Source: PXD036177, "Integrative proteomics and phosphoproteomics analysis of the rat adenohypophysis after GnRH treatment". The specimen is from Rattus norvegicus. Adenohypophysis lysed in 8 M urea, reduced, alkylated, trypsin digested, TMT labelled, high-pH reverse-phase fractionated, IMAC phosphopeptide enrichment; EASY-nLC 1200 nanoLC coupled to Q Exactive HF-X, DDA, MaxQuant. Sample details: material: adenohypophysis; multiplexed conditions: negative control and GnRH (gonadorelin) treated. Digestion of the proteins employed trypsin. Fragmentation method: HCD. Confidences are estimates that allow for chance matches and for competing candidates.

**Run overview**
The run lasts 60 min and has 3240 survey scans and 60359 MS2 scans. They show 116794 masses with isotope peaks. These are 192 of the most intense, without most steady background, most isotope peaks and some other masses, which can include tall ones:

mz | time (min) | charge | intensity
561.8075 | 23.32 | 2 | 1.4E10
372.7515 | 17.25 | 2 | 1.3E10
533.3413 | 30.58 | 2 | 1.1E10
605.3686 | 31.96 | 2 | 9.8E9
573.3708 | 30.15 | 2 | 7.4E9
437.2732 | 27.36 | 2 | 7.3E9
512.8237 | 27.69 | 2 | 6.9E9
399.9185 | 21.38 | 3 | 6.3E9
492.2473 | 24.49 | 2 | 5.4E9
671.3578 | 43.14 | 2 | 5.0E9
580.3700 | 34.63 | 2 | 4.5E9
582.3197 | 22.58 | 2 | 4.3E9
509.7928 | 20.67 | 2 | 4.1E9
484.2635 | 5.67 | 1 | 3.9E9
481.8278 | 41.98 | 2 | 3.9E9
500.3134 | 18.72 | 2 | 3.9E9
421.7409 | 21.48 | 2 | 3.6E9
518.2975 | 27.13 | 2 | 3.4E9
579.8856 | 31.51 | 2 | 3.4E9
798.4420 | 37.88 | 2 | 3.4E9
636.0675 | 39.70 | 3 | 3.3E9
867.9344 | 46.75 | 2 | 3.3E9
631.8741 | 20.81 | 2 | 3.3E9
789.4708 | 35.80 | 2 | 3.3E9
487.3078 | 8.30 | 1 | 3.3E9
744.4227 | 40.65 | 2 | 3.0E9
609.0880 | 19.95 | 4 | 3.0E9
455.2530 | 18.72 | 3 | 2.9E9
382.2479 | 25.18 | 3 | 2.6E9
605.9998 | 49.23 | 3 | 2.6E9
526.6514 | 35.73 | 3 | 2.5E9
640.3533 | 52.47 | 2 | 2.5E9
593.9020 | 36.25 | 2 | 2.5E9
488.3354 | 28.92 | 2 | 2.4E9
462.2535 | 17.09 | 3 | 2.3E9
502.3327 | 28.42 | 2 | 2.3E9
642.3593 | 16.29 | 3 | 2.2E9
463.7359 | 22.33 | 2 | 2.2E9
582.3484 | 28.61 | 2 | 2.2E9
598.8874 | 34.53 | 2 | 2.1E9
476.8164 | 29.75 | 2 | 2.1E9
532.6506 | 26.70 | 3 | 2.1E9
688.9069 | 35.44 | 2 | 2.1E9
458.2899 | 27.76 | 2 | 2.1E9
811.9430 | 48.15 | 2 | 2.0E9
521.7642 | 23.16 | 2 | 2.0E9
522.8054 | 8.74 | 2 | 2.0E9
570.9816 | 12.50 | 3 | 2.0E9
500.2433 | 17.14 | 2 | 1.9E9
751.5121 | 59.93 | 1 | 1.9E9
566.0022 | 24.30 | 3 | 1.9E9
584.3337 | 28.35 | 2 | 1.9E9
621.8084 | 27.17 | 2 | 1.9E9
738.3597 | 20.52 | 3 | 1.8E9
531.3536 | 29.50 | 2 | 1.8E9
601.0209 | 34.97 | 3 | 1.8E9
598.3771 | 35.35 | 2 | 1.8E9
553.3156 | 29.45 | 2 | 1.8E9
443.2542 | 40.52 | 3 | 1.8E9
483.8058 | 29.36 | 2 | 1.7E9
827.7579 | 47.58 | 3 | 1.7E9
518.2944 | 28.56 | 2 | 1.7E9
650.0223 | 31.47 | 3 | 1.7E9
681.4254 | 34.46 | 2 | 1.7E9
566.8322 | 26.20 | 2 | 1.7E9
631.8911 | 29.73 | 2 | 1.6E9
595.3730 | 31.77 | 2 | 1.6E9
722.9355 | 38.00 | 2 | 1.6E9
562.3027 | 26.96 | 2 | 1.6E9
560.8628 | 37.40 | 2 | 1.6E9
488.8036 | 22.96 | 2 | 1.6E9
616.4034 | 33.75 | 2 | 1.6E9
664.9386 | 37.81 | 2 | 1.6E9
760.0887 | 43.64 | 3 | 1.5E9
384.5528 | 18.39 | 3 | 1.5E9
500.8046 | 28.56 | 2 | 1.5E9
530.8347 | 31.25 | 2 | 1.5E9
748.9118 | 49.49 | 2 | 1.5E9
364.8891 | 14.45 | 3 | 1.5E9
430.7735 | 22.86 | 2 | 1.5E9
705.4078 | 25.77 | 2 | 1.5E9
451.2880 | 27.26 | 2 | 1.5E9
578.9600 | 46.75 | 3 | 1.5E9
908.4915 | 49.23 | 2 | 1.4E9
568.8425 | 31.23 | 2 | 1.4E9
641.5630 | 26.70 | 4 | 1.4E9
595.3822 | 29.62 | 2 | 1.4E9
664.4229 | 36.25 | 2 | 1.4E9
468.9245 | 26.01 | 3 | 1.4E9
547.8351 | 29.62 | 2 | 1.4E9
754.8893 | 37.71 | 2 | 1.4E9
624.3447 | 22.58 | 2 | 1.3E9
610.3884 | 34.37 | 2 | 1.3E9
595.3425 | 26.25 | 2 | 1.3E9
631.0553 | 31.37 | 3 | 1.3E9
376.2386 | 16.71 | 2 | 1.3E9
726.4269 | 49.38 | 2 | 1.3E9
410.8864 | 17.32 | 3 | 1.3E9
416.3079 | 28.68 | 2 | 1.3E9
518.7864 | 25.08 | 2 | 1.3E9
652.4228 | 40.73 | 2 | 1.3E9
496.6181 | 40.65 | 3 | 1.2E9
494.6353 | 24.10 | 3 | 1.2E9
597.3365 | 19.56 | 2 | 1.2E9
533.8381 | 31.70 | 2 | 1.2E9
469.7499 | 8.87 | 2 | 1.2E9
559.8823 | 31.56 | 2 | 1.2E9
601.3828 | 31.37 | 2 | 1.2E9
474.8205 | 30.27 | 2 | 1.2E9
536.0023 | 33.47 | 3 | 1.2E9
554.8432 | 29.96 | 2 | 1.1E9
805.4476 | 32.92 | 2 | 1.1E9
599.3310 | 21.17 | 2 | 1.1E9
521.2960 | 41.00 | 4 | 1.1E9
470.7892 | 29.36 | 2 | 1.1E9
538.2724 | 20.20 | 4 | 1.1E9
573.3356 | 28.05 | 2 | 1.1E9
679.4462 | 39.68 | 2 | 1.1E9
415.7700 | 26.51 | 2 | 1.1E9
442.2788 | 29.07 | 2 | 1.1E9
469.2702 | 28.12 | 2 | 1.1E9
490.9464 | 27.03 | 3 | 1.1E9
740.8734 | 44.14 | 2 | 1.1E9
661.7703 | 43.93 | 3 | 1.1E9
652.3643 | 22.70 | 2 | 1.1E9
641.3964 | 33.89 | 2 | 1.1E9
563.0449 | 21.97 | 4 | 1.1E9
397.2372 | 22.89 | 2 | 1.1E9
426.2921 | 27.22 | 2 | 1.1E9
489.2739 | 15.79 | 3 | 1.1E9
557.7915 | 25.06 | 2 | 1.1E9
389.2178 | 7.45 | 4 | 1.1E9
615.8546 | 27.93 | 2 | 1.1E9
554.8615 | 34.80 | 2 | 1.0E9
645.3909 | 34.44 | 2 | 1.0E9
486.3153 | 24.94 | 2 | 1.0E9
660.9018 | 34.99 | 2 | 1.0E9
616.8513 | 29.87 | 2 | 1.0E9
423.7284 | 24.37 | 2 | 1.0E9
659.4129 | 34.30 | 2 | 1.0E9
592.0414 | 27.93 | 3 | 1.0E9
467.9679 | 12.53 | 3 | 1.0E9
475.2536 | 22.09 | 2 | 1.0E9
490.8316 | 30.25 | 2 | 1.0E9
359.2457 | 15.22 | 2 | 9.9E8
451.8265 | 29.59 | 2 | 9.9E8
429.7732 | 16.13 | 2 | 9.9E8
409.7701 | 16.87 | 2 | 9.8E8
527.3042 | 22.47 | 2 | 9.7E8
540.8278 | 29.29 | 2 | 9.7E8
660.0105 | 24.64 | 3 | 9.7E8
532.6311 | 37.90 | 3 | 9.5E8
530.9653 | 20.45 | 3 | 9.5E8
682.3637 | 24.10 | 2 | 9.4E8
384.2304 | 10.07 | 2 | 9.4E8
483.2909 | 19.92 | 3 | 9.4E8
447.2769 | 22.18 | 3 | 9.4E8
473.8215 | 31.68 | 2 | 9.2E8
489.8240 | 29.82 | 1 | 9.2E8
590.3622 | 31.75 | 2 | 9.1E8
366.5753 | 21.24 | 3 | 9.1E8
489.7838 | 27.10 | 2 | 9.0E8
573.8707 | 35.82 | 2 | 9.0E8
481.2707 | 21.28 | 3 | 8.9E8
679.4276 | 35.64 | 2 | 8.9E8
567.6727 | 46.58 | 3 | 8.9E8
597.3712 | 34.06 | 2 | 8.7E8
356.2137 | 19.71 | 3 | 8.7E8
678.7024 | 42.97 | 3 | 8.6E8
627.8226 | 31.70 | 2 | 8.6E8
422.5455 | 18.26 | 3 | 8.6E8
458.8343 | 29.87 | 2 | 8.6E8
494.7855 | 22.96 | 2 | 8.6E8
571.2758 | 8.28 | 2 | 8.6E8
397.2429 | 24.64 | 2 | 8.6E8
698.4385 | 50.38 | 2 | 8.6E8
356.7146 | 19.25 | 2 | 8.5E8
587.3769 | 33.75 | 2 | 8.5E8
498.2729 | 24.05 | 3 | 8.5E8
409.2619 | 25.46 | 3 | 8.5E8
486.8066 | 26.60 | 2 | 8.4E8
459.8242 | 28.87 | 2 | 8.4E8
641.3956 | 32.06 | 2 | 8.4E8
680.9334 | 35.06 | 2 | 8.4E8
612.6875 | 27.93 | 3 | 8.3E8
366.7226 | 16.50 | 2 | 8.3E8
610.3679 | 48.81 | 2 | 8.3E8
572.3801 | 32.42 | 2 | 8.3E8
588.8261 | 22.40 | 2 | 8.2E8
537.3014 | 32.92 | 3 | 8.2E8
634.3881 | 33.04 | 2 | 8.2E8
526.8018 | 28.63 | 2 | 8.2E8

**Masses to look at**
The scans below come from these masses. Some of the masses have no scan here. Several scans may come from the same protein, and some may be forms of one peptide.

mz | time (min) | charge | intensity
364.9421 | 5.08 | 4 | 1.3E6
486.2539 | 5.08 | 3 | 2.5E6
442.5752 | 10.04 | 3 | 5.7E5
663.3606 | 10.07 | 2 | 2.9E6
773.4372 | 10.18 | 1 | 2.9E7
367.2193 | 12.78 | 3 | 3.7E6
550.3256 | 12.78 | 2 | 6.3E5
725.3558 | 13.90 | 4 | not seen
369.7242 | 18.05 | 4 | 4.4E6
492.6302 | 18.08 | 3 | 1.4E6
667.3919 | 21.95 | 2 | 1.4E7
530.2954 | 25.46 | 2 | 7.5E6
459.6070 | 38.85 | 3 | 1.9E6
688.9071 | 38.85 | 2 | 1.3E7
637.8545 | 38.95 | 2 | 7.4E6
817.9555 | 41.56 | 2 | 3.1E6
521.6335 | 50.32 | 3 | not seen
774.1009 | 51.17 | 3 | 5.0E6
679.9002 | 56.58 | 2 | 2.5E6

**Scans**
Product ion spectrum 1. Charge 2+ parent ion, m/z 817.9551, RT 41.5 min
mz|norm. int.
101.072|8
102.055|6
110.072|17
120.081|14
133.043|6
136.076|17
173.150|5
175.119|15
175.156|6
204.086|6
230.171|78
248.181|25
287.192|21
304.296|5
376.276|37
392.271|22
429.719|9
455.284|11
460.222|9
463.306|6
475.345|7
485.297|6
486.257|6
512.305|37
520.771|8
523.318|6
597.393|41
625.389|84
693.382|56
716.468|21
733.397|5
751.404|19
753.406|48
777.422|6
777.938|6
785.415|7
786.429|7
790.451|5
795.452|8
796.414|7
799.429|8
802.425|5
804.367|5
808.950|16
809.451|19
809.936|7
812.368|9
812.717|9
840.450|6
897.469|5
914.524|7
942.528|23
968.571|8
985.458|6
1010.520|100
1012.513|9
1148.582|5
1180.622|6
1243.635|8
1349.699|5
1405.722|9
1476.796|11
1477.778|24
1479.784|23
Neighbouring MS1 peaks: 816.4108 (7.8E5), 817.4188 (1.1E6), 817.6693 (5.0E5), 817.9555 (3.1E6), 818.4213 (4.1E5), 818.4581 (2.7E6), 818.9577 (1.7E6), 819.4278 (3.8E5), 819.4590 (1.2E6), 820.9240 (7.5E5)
First choice: [TMT6plex]-GPAGIP[Oxidation]GFP[Oxidation]GM[Oxidation]K[TMT6plex] 0.75
Protein: Collagen alpha-1(III) chain (Col3a1, P13941), if the peptide is right
Peak annotations: 120.081 imm. F, 230.171 tag ion, 287.192 b1, 376.276 y1, 455.284 b3, 512.305 b4, 523.318 y2, 597.393 a5, 625.389 b5, 693.382 y4, 795.452 b7, 808.950 prec-H2O 2+, 809.451 prec-H2O 2+ iso1, 840.450 y5, 897.469 y6, 942.528 b8, 1010.520 y7, 1180.622 y9

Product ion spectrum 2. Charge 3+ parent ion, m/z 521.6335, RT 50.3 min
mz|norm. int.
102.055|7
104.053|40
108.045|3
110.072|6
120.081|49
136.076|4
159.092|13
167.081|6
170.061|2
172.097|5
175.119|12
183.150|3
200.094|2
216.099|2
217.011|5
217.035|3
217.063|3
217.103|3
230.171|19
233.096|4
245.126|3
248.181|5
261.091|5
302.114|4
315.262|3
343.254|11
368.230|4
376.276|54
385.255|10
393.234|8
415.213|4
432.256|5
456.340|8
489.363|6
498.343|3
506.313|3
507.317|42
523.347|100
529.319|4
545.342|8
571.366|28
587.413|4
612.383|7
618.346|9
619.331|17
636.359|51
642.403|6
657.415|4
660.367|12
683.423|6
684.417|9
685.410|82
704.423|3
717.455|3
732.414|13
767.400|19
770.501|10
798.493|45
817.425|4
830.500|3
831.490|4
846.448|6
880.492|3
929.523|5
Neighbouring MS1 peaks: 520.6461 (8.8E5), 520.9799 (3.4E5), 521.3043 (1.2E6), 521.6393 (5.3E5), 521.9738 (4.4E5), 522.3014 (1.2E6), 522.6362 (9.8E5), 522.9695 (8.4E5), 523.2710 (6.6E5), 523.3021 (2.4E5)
First choice: [TMT6plex]-YPELFANLPIR picked at isotope +1 0.80 or [TMT6plex]-YPELFAN[Deamidated]LPIR 0.05
Protein: Peroxisomal ATPase PEX1 (Pex1, D3ZZB2)
Peak annotations (best match): 102.055 imm. E, 120.081 imm. F, 136.076 imm. Y, 175.119 y1, 230.171 tag ion, 368.230 y3-NH3, 385.255 y3, 393.234 b1, 498.343 y4, 612.383 y5, 619.331 b3, 683.423 y6, 704.423 a4, 732.414 b4

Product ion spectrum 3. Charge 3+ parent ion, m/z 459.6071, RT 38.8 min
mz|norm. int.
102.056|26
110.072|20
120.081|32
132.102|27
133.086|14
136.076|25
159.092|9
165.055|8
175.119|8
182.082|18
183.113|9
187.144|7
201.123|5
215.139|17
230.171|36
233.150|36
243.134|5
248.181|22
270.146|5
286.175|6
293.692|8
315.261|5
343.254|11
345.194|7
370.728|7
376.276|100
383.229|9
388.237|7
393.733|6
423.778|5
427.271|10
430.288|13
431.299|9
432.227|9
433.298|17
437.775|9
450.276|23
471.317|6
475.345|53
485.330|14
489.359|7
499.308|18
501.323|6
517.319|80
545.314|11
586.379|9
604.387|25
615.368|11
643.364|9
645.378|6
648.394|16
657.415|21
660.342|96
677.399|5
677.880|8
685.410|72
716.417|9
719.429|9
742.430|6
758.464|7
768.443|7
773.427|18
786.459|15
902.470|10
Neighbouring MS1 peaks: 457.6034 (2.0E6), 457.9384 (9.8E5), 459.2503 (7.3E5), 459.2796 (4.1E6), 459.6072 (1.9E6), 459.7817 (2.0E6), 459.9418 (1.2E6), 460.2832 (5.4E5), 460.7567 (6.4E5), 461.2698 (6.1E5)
First choice: [TMT6plex]-DSLDIEVK[TMT6plex] 0.99
Protein: Endophilin-A2 (Sh3gl1, O35964)
Peak annotations: 102.056 imm. E, 230.171 tag ion, 293.692 y3-H2O 2+, 345.194 b1, 376.276 y1, 432.227 b2, 475.345 y2, 517.319 a3, 545.314 b3, 586.379 y3-H2O, 604.387 y3, 660.342 b4, 773.427 b5, 902.470 b6

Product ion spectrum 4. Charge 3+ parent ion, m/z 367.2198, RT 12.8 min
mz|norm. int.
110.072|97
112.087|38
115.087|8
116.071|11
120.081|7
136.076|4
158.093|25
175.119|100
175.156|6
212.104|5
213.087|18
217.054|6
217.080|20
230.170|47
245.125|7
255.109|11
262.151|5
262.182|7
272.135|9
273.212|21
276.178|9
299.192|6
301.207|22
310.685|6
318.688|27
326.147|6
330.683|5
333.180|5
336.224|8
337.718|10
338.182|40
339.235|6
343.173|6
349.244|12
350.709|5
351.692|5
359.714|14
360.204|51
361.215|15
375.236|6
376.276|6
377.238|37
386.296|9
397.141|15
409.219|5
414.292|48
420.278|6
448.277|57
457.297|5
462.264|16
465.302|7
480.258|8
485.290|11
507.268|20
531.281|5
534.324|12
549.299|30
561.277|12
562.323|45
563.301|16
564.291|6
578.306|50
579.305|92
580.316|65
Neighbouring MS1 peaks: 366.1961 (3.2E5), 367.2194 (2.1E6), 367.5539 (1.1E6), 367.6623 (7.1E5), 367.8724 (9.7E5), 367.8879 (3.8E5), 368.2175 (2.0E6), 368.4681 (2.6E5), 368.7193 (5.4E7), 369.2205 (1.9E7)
First choice: [TMT6plex]-AIHSSLSR 0.99
Protein: Peroxisomal ATPase PEX1 (Pex1, D3ZZB2)
Peak annotations: 110.072 imm. H, 112.087 imm. R-NH3, 158.093 y1-NH3, 175.119 y1, 230.170 tag ion, 245.125 y2-NH3, 262.151 y2, 273.212 a1, 276.178 b3 2+, 301.207 b1, 310.685 b4-H2O 2+, 338.182 int. IHS, 361.215 prec-H2O 3+, 375.236 y3, 386.296 a2, 414.292 b2, 462.264 y4, 549.299 y5

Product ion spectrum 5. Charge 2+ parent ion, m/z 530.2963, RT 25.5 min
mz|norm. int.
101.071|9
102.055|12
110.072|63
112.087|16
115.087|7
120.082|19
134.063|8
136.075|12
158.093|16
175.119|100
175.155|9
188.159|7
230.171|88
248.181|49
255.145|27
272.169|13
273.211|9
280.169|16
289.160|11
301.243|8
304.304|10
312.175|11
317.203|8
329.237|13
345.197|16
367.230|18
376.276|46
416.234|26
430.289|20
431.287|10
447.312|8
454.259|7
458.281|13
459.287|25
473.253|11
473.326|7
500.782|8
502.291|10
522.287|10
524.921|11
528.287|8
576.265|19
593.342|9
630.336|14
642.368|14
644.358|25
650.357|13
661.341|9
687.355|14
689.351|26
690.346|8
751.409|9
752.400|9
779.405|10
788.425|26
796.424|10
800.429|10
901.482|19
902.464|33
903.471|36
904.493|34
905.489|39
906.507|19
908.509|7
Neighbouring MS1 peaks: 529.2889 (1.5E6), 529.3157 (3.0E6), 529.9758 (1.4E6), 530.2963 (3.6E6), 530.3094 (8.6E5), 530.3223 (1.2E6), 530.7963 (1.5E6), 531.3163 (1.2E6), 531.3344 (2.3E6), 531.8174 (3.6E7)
First choice: [TMT6plex]-ADC[Carbamidomethyl]LVPR 0.95
Protein: Inositol 1,4,5-trisphosphate-gated calcium channel ITPR2 (Itpr2, P29995)
Peak annotations: 112.087 imm. R-NH3, 158.093 y1-NH3, 175.119 y1, 230.171 tag ion, 255.145 y2-NH3, 272.169 y2, 273.211 a1, 416.234 b2, 576.265 b3, 644.358 y5, 689.351 b4, 788.425 b5

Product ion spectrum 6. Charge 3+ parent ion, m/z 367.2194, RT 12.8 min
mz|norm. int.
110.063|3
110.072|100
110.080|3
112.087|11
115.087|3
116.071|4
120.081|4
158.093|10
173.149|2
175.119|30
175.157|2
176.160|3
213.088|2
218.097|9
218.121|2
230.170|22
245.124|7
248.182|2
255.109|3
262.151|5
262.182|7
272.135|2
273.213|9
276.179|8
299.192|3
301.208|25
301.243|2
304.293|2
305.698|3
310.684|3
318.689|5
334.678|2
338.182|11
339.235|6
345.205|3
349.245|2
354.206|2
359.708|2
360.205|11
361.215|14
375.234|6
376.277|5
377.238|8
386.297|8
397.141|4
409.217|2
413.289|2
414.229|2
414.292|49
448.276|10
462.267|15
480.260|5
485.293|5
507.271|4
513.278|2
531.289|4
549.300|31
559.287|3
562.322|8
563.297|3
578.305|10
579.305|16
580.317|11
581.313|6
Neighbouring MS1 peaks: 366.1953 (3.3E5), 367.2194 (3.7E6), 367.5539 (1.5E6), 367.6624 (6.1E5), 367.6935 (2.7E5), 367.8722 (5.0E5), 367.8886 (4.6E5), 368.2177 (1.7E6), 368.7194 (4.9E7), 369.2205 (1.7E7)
The same precursor as scan 4 and at about the same time. The peaks in common include that scan's b1, b2, b3 2+, y1, y2, y3, y4 and y5.
First choice: [TMT6plex]-AIHSSLSR 0.99
Protein: Peroxisomal ATPase PEX1 (Pex1, D3ZZB2)
Peak annotations: 110.072 imm. H, 112.087 imm. R-NH3, 158.093 y1-NH3, 175.119 y1, 230.170 tag ion, 245.124 y2-NH3, 262.151 y2, 273.213 a1, 276.179 b3 2+, 301.208 b1, 334.678 y6-H2O 2+, 338.182 int. IHS, 354.206 b5-H2O 2+, 361.215 prec-H2O 3+, 375.234 y3, 386.297 a2, 414.292 b2, 462.267 y4, 531.289 y5-H2O, 549.300 y5

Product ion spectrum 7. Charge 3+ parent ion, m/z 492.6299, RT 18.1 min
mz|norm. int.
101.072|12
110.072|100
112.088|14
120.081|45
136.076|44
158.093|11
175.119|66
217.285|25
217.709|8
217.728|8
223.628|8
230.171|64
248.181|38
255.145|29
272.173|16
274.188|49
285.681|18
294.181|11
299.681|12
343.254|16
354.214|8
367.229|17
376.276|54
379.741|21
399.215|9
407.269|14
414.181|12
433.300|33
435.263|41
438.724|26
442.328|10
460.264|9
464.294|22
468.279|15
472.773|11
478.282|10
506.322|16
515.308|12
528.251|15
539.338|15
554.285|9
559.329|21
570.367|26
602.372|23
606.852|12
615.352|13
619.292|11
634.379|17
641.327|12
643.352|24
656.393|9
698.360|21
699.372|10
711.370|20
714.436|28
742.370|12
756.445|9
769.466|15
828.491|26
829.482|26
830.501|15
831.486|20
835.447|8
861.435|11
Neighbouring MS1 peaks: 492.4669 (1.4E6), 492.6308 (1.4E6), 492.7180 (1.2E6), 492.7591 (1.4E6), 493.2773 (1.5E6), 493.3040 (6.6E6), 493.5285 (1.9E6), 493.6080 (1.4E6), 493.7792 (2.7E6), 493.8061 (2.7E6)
First choice: [TMT6plex]-SLEPLHHGK[TMT6plex] 0.98
Protein: Peroxisomal ATPase PEX1 (Pex1, D3ZZB2)
Peak annotations: 110.072 imm. H, 230.171 tag ion, 285.681 y3 2+, 354.214 y4 2+, 376.276 y1, 433.300 y2, 559.329 b3, 570.367 y3, 656.393 b4, 769.466 b5
Looks chimeric with: [TMT6plex]-HTFYGIESHR (3+), giving 175.119 y1, 399.215 y3, 468.279 b2, 528.251 y4, 615.352 b3, 698.360 y6

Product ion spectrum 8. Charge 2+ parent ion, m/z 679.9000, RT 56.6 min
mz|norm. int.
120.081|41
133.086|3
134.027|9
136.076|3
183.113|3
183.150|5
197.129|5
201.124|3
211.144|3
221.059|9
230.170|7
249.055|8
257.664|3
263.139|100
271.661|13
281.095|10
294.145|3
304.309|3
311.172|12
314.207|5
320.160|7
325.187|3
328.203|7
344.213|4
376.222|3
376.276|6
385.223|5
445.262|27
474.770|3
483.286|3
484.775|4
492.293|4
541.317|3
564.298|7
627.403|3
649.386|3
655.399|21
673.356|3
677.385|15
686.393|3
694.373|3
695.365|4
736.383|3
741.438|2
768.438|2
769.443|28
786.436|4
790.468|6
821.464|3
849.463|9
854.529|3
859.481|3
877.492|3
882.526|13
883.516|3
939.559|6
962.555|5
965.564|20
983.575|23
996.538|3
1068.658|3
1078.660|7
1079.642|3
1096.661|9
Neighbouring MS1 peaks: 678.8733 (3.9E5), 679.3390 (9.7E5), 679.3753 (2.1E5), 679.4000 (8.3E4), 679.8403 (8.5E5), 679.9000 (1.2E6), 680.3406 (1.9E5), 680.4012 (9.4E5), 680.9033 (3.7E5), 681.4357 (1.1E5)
First choice: [TMT6plex]-TNPLNITLPF 0.99
Protein: Heat shock 70 kDa protein 12A (Hspa12a, A0A8I6A691)
Peak annotations: 120.081 imm. F, 183.150 int. PL-CO, 211.144 int. PL, 230.170 tag ion, 263.139 y2, 325.187 int. NPL, 376.222 y3, 445.262 b2, 627.403 a4, 655.399 b4, 686.393 y6-H2O, 769.443 b5, 854.529 a6, 882.526 b6, 965.564 b7-H2O, 983.575 b7, 1068.658 a8, 1079.642 b8-NH3, 1096.661 b8

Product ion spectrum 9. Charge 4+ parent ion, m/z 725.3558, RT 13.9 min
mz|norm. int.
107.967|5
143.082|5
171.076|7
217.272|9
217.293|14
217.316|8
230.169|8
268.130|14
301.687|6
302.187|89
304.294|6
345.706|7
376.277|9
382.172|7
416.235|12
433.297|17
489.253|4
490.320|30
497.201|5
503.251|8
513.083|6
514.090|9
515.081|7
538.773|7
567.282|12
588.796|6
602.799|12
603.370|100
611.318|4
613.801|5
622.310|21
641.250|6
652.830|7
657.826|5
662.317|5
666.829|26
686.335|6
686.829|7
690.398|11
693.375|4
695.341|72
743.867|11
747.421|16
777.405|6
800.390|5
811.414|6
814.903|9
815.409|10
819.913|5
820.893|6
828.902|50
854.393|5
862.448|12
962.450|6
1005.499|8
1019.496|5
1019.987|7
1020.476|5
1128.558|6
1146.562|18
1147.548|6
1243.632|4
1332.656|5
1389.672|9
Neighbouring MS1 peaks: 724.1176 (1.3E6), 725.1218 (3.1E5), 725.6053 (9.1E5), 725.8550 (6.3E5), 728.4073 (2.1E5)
First choice: [TMT6plex]-GEP[Oxidation]GPQGHAGAQGPP[Oxidation]GPP[Oxidation]GNNGSP[Oxidation]GGK[TMT6plex] 0.35
Protein: Collagen alpha-1(III) chain (Col3a1, P13941), if the peptide is right
Peak annotations: 143.082 int. P[Oxidation]G-CO, 171.076 int. P[Oxidation]G, 230.169 tag ion, 268.130 int. P[Oxidation]GP, 302.187 y4 2+, 345.706 y5 2+, 376.277 y1, 382.172 int. PP[Oxidation]GN, 416.235 b2, 433.297 y2, 490.320 y3, 503.251 b8 2+, 538.773 b9 2+, 567.282 b10 2+, 602.799 b11 2+, 603.370 y4, 657.826 b12-H2O 2+, 666.829 b12 2+, 686.335 b13-H2O 2+, 686.829 b13-NH3 2+, 690.398 y5, 695.341 b13 2+, 743.867 b14 2+, 747.421 y6, 800.390 b15 2+, 811.414 b6, 828.902 b16 2+, 1005.499 b8, 1019.496 b20 2+, 1128.558 y10-NH3, 1332.656 b12, 1389.672 b13

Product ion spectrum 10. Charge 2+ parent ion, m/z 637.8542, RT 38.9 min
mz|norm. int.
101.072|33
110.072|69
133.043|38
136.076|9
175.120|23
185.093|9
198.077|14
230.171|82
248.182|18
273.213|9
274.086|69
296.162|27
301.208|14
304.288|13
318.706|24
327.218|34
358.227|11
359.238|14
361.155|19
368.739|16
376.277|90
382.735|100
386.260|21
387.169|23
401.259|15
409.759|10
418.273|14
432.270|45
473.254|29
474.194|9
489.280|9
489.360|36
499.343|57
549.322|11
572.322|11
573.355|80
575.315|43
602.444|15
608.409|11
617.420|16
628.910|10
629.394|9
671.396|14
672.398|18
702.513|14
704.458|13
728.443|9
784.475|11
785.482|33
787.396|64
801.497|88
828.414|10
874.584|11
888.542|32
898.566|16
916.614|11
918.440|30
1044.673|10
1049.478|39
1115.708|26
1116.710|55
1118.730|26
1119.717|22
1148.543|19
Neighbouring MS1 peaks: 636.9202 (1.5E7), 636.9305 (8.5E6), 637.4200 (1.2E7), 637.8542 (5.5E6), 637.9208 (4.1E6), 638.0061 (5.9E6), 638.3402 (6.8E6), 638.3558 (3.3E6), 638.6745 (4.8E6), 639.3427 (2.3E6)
First choice: [Acetyl]-AC[Carbamidomethyl]LSPSQLK[TMT6plex] 0.99
Protein: Phytanoyl-CoA dioxygenase domain-containing protein 1 (Phyhd1, Q5BJP9)
Peak annotations: 101.072 imm. Q, 133.043 imm. C(cam), 230.171 tag ion, 274.086 b2, 361.155 int. C[Carbamidomethyl]LS, 376.277 y1, 387.169 b3, 401.259 y5 2+, 474.194 b4, 489.360 y2, 572.322 y8-H2O 2+, 617.420 y3, 704.458 y4, 784.475 y5-NH3, 801.497 y5, 888.542 y6
Looks chimeric with: [TMT6plex]-GVLHQVMMPDSEALR (3+), giving 175.120 y1, 359.238 y3, 386.260 b2, 499.343 b3, 575.315 y5, 787.396 y7, 918.440 y8, 1049.478 y9, 1148.543 y10

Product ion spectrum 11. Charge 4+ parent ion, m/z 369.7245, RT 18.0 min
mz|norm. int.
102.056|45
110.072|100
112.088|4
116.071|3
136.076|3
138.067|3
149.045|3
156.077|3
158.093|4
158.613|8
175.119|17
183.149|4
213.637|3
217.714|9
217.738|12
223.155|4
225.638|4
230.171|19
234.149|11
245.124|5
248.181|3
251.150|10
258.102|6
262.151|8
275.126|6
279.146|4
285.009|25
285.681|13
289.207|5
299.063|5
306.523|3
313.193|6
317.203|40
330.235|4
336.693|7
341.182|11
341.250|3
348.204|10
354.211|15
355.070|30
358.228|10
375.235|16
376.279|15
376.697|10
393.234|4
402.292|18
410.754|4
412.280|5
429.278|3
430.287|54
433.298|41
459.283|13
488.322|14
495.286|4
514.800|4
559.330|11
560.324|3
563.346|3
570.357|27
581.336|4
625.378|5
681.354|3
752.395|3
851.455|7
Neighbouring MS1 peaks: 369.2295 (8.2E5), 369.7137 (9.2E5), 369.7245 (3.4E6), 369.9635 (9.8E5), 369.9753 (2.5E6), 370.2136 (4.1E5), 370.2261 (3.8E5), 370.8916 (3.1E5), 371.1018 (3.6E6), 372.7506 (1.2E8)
The same neutral mass as scan 7, in a different charge state and at about the same time. Shared peaks include that scan's b3, y1, y2, y3, y3 2+ and y4 2+.
First choice: [TMT6plex]-SLEPLHHGK[TMT6plex] 0.99
Protein: Peroxisomal ATPase PEX1 (Pex1, D3ZZB2)
Peak annotations: 102.056 imm. E, 110.072 imm. H, 223.155 int. LH-CO, 230.171 tag ion, 251.150 int. LH, 275.126 int. HH, 285.681 y3 2+, 289.207 a1, 306.523 y6 3+, 317.203 b1, 348.204 int. PLH, 354.211 y4 2+, 376.279 y1, 402.292 a2, 410.754 y5 2+, 412.280 b2-H2O, 430.287 b2, 433.298 y2, 459.283 y6 2+, 514.800 y7-H2O 2+, 559.330 b3, 570.357 y3
Looks chimeric with: [TMT6plex]-QHADAVHLISR (4+), giving 175.119 y1, 262.151 y2, 375.235 y3, 488.322 y4, 495.286 b2, 625.378 y5, 681.354 b4, 752.395 b5, 851.455 b6

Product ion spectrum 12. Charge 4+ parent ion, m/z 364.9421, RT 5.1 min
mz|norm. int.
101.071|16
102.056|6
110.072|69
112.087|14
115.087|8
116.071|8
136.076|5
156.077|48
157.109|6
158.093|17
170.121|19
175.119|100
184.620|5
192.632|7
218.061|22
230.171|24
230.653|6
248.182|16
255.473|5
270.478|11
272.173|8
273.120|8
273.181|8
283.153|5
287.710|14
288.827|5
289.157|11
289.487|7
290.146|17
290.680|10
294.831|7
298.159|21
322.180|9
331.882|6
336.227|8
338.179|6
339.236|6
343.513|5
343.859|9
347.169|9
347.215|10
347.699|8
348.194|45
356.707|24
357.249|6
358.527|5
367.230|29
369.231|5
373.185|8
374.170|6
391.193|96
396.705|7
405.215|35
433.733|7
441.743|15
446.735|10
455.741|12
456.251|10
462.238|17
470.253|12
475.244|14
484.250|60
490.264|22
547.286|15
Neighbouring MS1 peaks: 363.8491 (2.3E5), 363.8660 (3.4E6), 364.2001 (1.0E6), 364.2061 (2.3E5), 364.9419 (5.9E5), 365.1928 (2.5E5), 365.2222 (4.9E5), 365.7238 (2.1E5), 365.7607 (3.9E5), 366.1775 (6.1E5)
First choice: [TMT6plex]-RGHDNTGVTDR 0.99
Protein: Peroxisomal ATPase PEX1 (Pex1, D3ZZB2)
Peak annotations: 110.072 imm. H, 112.087 imm. R-NH3, 157.109 y1-H2O, 158.093 y1-NH3, 175.119 y1, 230.171 tag ion, 270.478 b5 3+, 273.120 y2-NH3, 290.146 y2, 290.680 b3 2+, 348.194 b4 2+, 373.185 y3-H2O, 374.170 y3-NH3, 391.193 y3, 396.705 b5-NH3 2+, 405.215 b5 2+, 446.735 b6-H2O 2+, 455.741 b6 2+, 475.244 b7-H2O 2+, 484.250 b7 2+, 490.264 y4, 547.286 y5

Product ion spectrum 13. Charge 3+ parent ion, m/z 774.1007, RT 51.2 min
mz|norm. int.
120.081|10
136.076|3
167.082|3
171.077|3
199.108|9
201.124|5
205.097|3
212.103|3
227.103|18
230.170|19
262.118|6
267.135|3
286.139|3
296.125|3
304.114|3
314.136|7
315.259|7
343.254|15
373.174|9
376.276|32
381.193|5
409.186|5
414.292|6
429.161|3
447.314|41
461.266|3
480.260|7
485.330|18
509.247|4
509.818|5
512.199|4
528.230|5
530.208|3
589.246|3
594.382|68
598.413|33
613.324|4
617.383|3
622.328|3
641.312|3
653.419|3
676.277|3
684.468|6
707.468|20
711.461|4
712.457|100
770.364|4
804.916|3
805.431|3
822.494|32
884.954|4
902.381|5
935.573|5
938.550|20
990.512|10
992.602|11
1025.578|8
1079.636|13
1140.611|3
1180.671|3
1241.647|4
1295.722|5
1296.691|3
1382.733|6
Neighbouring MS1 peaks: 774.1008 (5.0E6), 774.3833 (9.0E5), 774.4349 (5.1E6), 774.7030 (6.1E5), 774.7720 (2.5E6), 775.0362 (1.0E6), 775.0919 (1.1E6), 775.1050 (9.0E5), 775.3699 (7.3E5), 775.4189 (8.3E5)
First choice: [TMT6plex]-LAALNPESN[Deamidated]TSGLDIFAK[TMT6plex] 0.99
Protein: Chloride intracellular channel protein 1 (Clic1, Q6MG61)
Peak annotations: 120.081 imm. F, 199.108 int. PE-CO, 212.103 int. NP, 227.103 int. PE, 230.170 tag ion, 286.139 int. GLD, 296.125 int. PES-H2O, 304.114 int. SN[Deamidated]T, 314.136 int. PES, 315.259 a1, 343.254 b1, 373.174 int. SGLD, 376.276 y1, 414.292 b2, 429.161 int. PESN[Deamidated], 447.314 y2, 485.330 b3, 530.208 int. PESN[Deamidated]T, 594.382 y3, 598.413 b4, 707.468 y4, 712.457 b5, 804.916 y13 2+, 822.494 y5, 935.573 y6, 938.550 b7, 992.602 y7, 1025.578 b8, 1079.636 y8, 1140.611 b9, 1180.671 y9, 1241.647 b10, 1382.733 y11

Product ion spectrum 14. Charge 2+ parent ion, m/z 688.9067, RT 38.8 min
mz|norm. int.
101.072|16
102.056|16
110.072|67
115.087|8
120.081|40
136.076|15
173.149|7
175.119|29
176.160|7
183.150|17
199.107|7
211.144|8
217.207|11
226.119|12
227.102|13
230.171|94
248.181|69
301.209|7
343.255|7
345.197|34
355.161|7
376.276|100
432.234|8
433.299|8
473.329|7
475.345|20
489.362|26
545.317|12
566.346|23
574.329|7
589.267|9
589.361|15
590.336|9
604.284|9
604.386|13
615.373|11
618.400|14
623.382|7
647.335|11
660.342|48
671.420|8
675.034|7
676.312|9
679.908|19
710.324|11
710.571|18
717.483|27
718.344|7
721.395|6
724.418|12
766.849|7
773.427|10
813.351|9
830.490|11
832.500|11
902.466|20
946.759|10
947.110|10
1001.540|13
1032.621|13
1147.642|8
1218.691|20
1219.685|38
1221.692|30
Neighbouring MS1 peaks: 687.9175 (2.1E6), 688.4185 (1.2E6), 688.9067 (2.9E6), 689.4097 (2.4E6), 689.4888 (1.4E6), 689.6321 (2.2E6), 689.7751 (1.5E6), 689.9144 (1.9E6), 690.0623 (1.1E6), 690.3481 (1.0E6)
The same neutral mass as scan 3, in a different charge state and at about the same time. Shared peaks include scan 3's b2, b3, b4, b5, b6, y1, y2 and y3.
First choice: [TMT6plex]-DSLDIEVK[TMT6plex] 0.99
Protein: Endophilin-A2 (Sh3gl1, O35964)
Peak annotations: 102.056 imm. E, 230.171 tag ion, 345.197 b1, 376.276 y1, 432.234 b2, 475.345 y2, 545.317 b3, 604.386 y3, 660.342 b4, 679.908 prec-H2O 2+, 717.483 y4, 773.427 b5, 832.500 y5, 902.466 b6, 1001.540 b7, 1032.621 y7

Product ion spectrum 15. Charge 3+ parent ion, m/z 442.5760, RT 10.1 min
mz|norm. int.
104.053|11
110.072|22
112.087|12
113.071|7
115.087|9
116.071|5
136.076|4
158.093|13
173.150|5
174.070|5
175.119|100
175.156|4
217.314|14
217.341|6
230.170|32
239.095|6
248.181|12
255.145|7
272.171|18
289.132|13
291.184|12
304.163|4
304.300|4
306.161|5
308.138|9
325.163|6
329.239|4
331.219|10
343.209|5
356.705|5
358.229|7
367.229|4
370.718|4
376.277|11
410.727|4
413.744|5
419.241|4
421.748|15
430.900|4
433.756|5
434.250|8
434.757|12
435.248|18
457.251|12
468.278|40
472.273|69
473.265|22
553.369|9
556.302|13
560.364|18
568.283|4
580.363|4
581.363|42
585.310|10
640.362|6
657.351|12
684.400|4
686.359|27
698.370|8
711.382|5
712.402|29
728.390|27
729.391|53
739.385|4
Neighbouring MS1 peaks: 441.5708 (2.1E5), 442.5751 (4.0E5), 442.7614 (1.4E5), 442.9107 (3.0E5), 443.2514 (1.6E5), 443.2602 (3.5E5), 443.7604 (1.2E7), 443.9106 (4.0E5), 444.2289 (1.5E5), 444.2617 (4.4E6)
First choice: [TMT6plex]-QNPATQNAPR 0.99
Protein: Unconventional myosin-XVIIIa (Myo18a, D3ZFD0)
Peak annotations: 112.087 imm. R-NH3, 158.093 y1-NH3, 175.119 y1, 230.170 tag ion, 255.145 y2-NH3, 272.171 y2, 343.209 y3, 358.229 b1, 457.251 y4, 472.273 b2, 568.283 y5-NH3, 585.310 y5, 640.362 b4, 686.359 y6, 739.385 y7-H2O

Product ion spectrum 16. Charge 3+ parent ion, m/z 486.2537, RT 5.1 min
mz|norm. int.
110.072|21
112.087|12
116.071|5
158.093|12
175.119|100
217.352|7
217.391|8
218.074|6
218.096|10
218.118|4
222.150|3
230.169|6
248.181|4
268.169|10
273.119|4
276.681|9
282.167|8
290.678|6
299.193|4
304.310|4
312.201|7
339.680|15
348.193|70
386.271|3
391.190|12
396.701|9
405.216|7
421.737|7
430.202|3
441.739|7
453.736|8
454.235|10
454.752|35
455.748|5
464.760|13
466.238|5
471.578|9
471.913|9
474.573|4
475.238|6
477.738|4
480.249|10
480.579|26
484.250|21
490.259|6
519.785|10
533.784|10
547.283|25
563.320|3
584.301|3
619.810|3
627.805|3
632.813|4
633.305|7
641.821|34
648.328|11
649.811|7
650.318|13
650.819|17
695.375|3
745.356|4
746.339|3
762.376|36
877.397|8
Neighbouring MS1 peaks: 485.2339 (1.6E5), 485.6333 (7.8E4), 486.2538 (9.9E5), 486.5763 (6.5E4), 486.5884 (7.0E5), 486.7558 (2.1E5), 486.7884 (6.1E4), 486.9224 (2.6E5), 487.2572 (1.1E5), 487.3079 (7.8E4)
The same neutral mass as scan 12, at another charge and at about the same time. The peaks in common include scan 12's b3 2+, b4 2+, b5 2+, b7 2+, y1, y3, y4 and y5.
First choice: [TMT6plex]-RGHDNTGVTDR 0.99
Protein: Peroxisomal ATPase PEX1 (Pex1, D3ZZB2)
Peak annotations: 110.072 imm. H, 112.087 imm. R-NH3, 158.093 y1-NH3, 175.119 y1, 222.150 b2 2+, 230.169 tag ion, 273.119 y2-NH3, 282.167 b3-NH3 2+, 290.678 b3 2+, 339.680 b4-NH3 2+, 348.193 b4 2+, 386.271 b1, 391.190 y3, 396.701 b5-NH3 2+, 405.216 b5 2+, 430.202 y8-H2O 2+, 475.238 b7-H2O 2+, 480.249 prec-H2O 3+, 480.579 prec-NH3 3+, 484.250 b7 2+, 490.259 y4, 533.784 b8 2+, 547.283 y5, 563.320 b3-NH3, 584.301 b9 2+, 632.813 b10-H2O 2+, 633.305 b10-NH3 2+, 641.821 b10 2+, 648.328 y6, 695.375 b4, 745.356 y7-NH3, 762.376 y7, 877.397 y8

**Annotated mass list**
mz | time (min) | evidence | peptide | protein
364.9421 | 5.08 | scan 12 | [TMT6plex]-RGHDNTGVTDR | Pex1
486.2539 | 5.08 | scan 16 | [TMT6plex]-RGHDNTGVTDR | Pex1
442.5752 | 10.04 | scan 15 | [TMT6plex]-QNPATQNAPR | Myo18a
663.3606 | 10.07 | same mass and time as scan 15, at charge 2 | [TMT6plex]-QNPATQNAPR | Myo18a
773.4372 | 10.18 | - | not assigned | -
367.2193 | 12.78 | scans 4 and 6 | [TMT6plex]-AIHSSLSR | Pex1
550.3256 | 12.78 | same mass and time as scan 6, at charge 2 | [TMT6plex]-AIHSSLSR | Pex1
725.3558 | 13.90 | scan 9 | [TMT6plex]-GEP[Oxidation]GPQGHAGAQGPP[Oxidation]GPP[Oxidation]GNNGSP[Oxidation]GGK[TMT6plex] (only a guess) | Col3a1, if the peptide is right
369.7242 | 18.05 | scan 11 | [TMT6plex]-SLEPLHHGK[TMT6plex] | Pex1
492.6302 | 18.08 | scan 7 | [TMT6plex]-SLEPLHHGK[TMT6plex] | Pex1
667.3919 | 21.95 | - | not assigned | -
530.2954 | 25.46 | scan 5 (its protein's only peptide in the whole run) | [TMT6plex]-ADC[Carbamidomethyl]LVPR | Itpr2 (rests on one peptide)
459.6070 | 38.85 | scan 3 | [TMT6plex]-DSLDIEVK[TMT6plex] | Sh3gl1
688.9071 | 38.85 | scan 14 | [TMT6plex]-DSLDIEVK[TMT6plex] | Sh3gl1
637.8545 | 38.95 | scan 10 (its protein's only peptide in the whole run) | [Acetyl]-AC[Carbamidomethyl]LSPSQLK[TMT6plex] | Phyhd1 (rests on one peptide)
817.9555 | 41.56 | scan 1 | [TMT6plex]-GPAGIP[Oxidation]GFP[Oxidation]GM[Oxidation]K[TMT6plex] (uncertain) | Col3a1, if the peptide is right
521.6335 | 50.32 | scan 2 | [TMT6plex]-YPELFANLPIR picked at isotope +1 (uncertain) | Pex1
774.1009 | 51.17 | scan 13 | [TMT6plex]-LAALNPESN[Deamidated]TSGLDIFAK[TMT6plex] | Clic1
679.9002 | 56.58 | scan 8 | [TMT6plex]-TNPLNITLPF | Hspa12a

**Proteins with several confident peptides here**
- Scans 2, 4, 6, 7, 11, 12 and 16: 4 peptides of Peroxisomal ATPase PEX1 (Pex1, D3ZZB2). These scans cover residues 402-410, 791-798, 862-872 and 949-959 of its 1292 residues.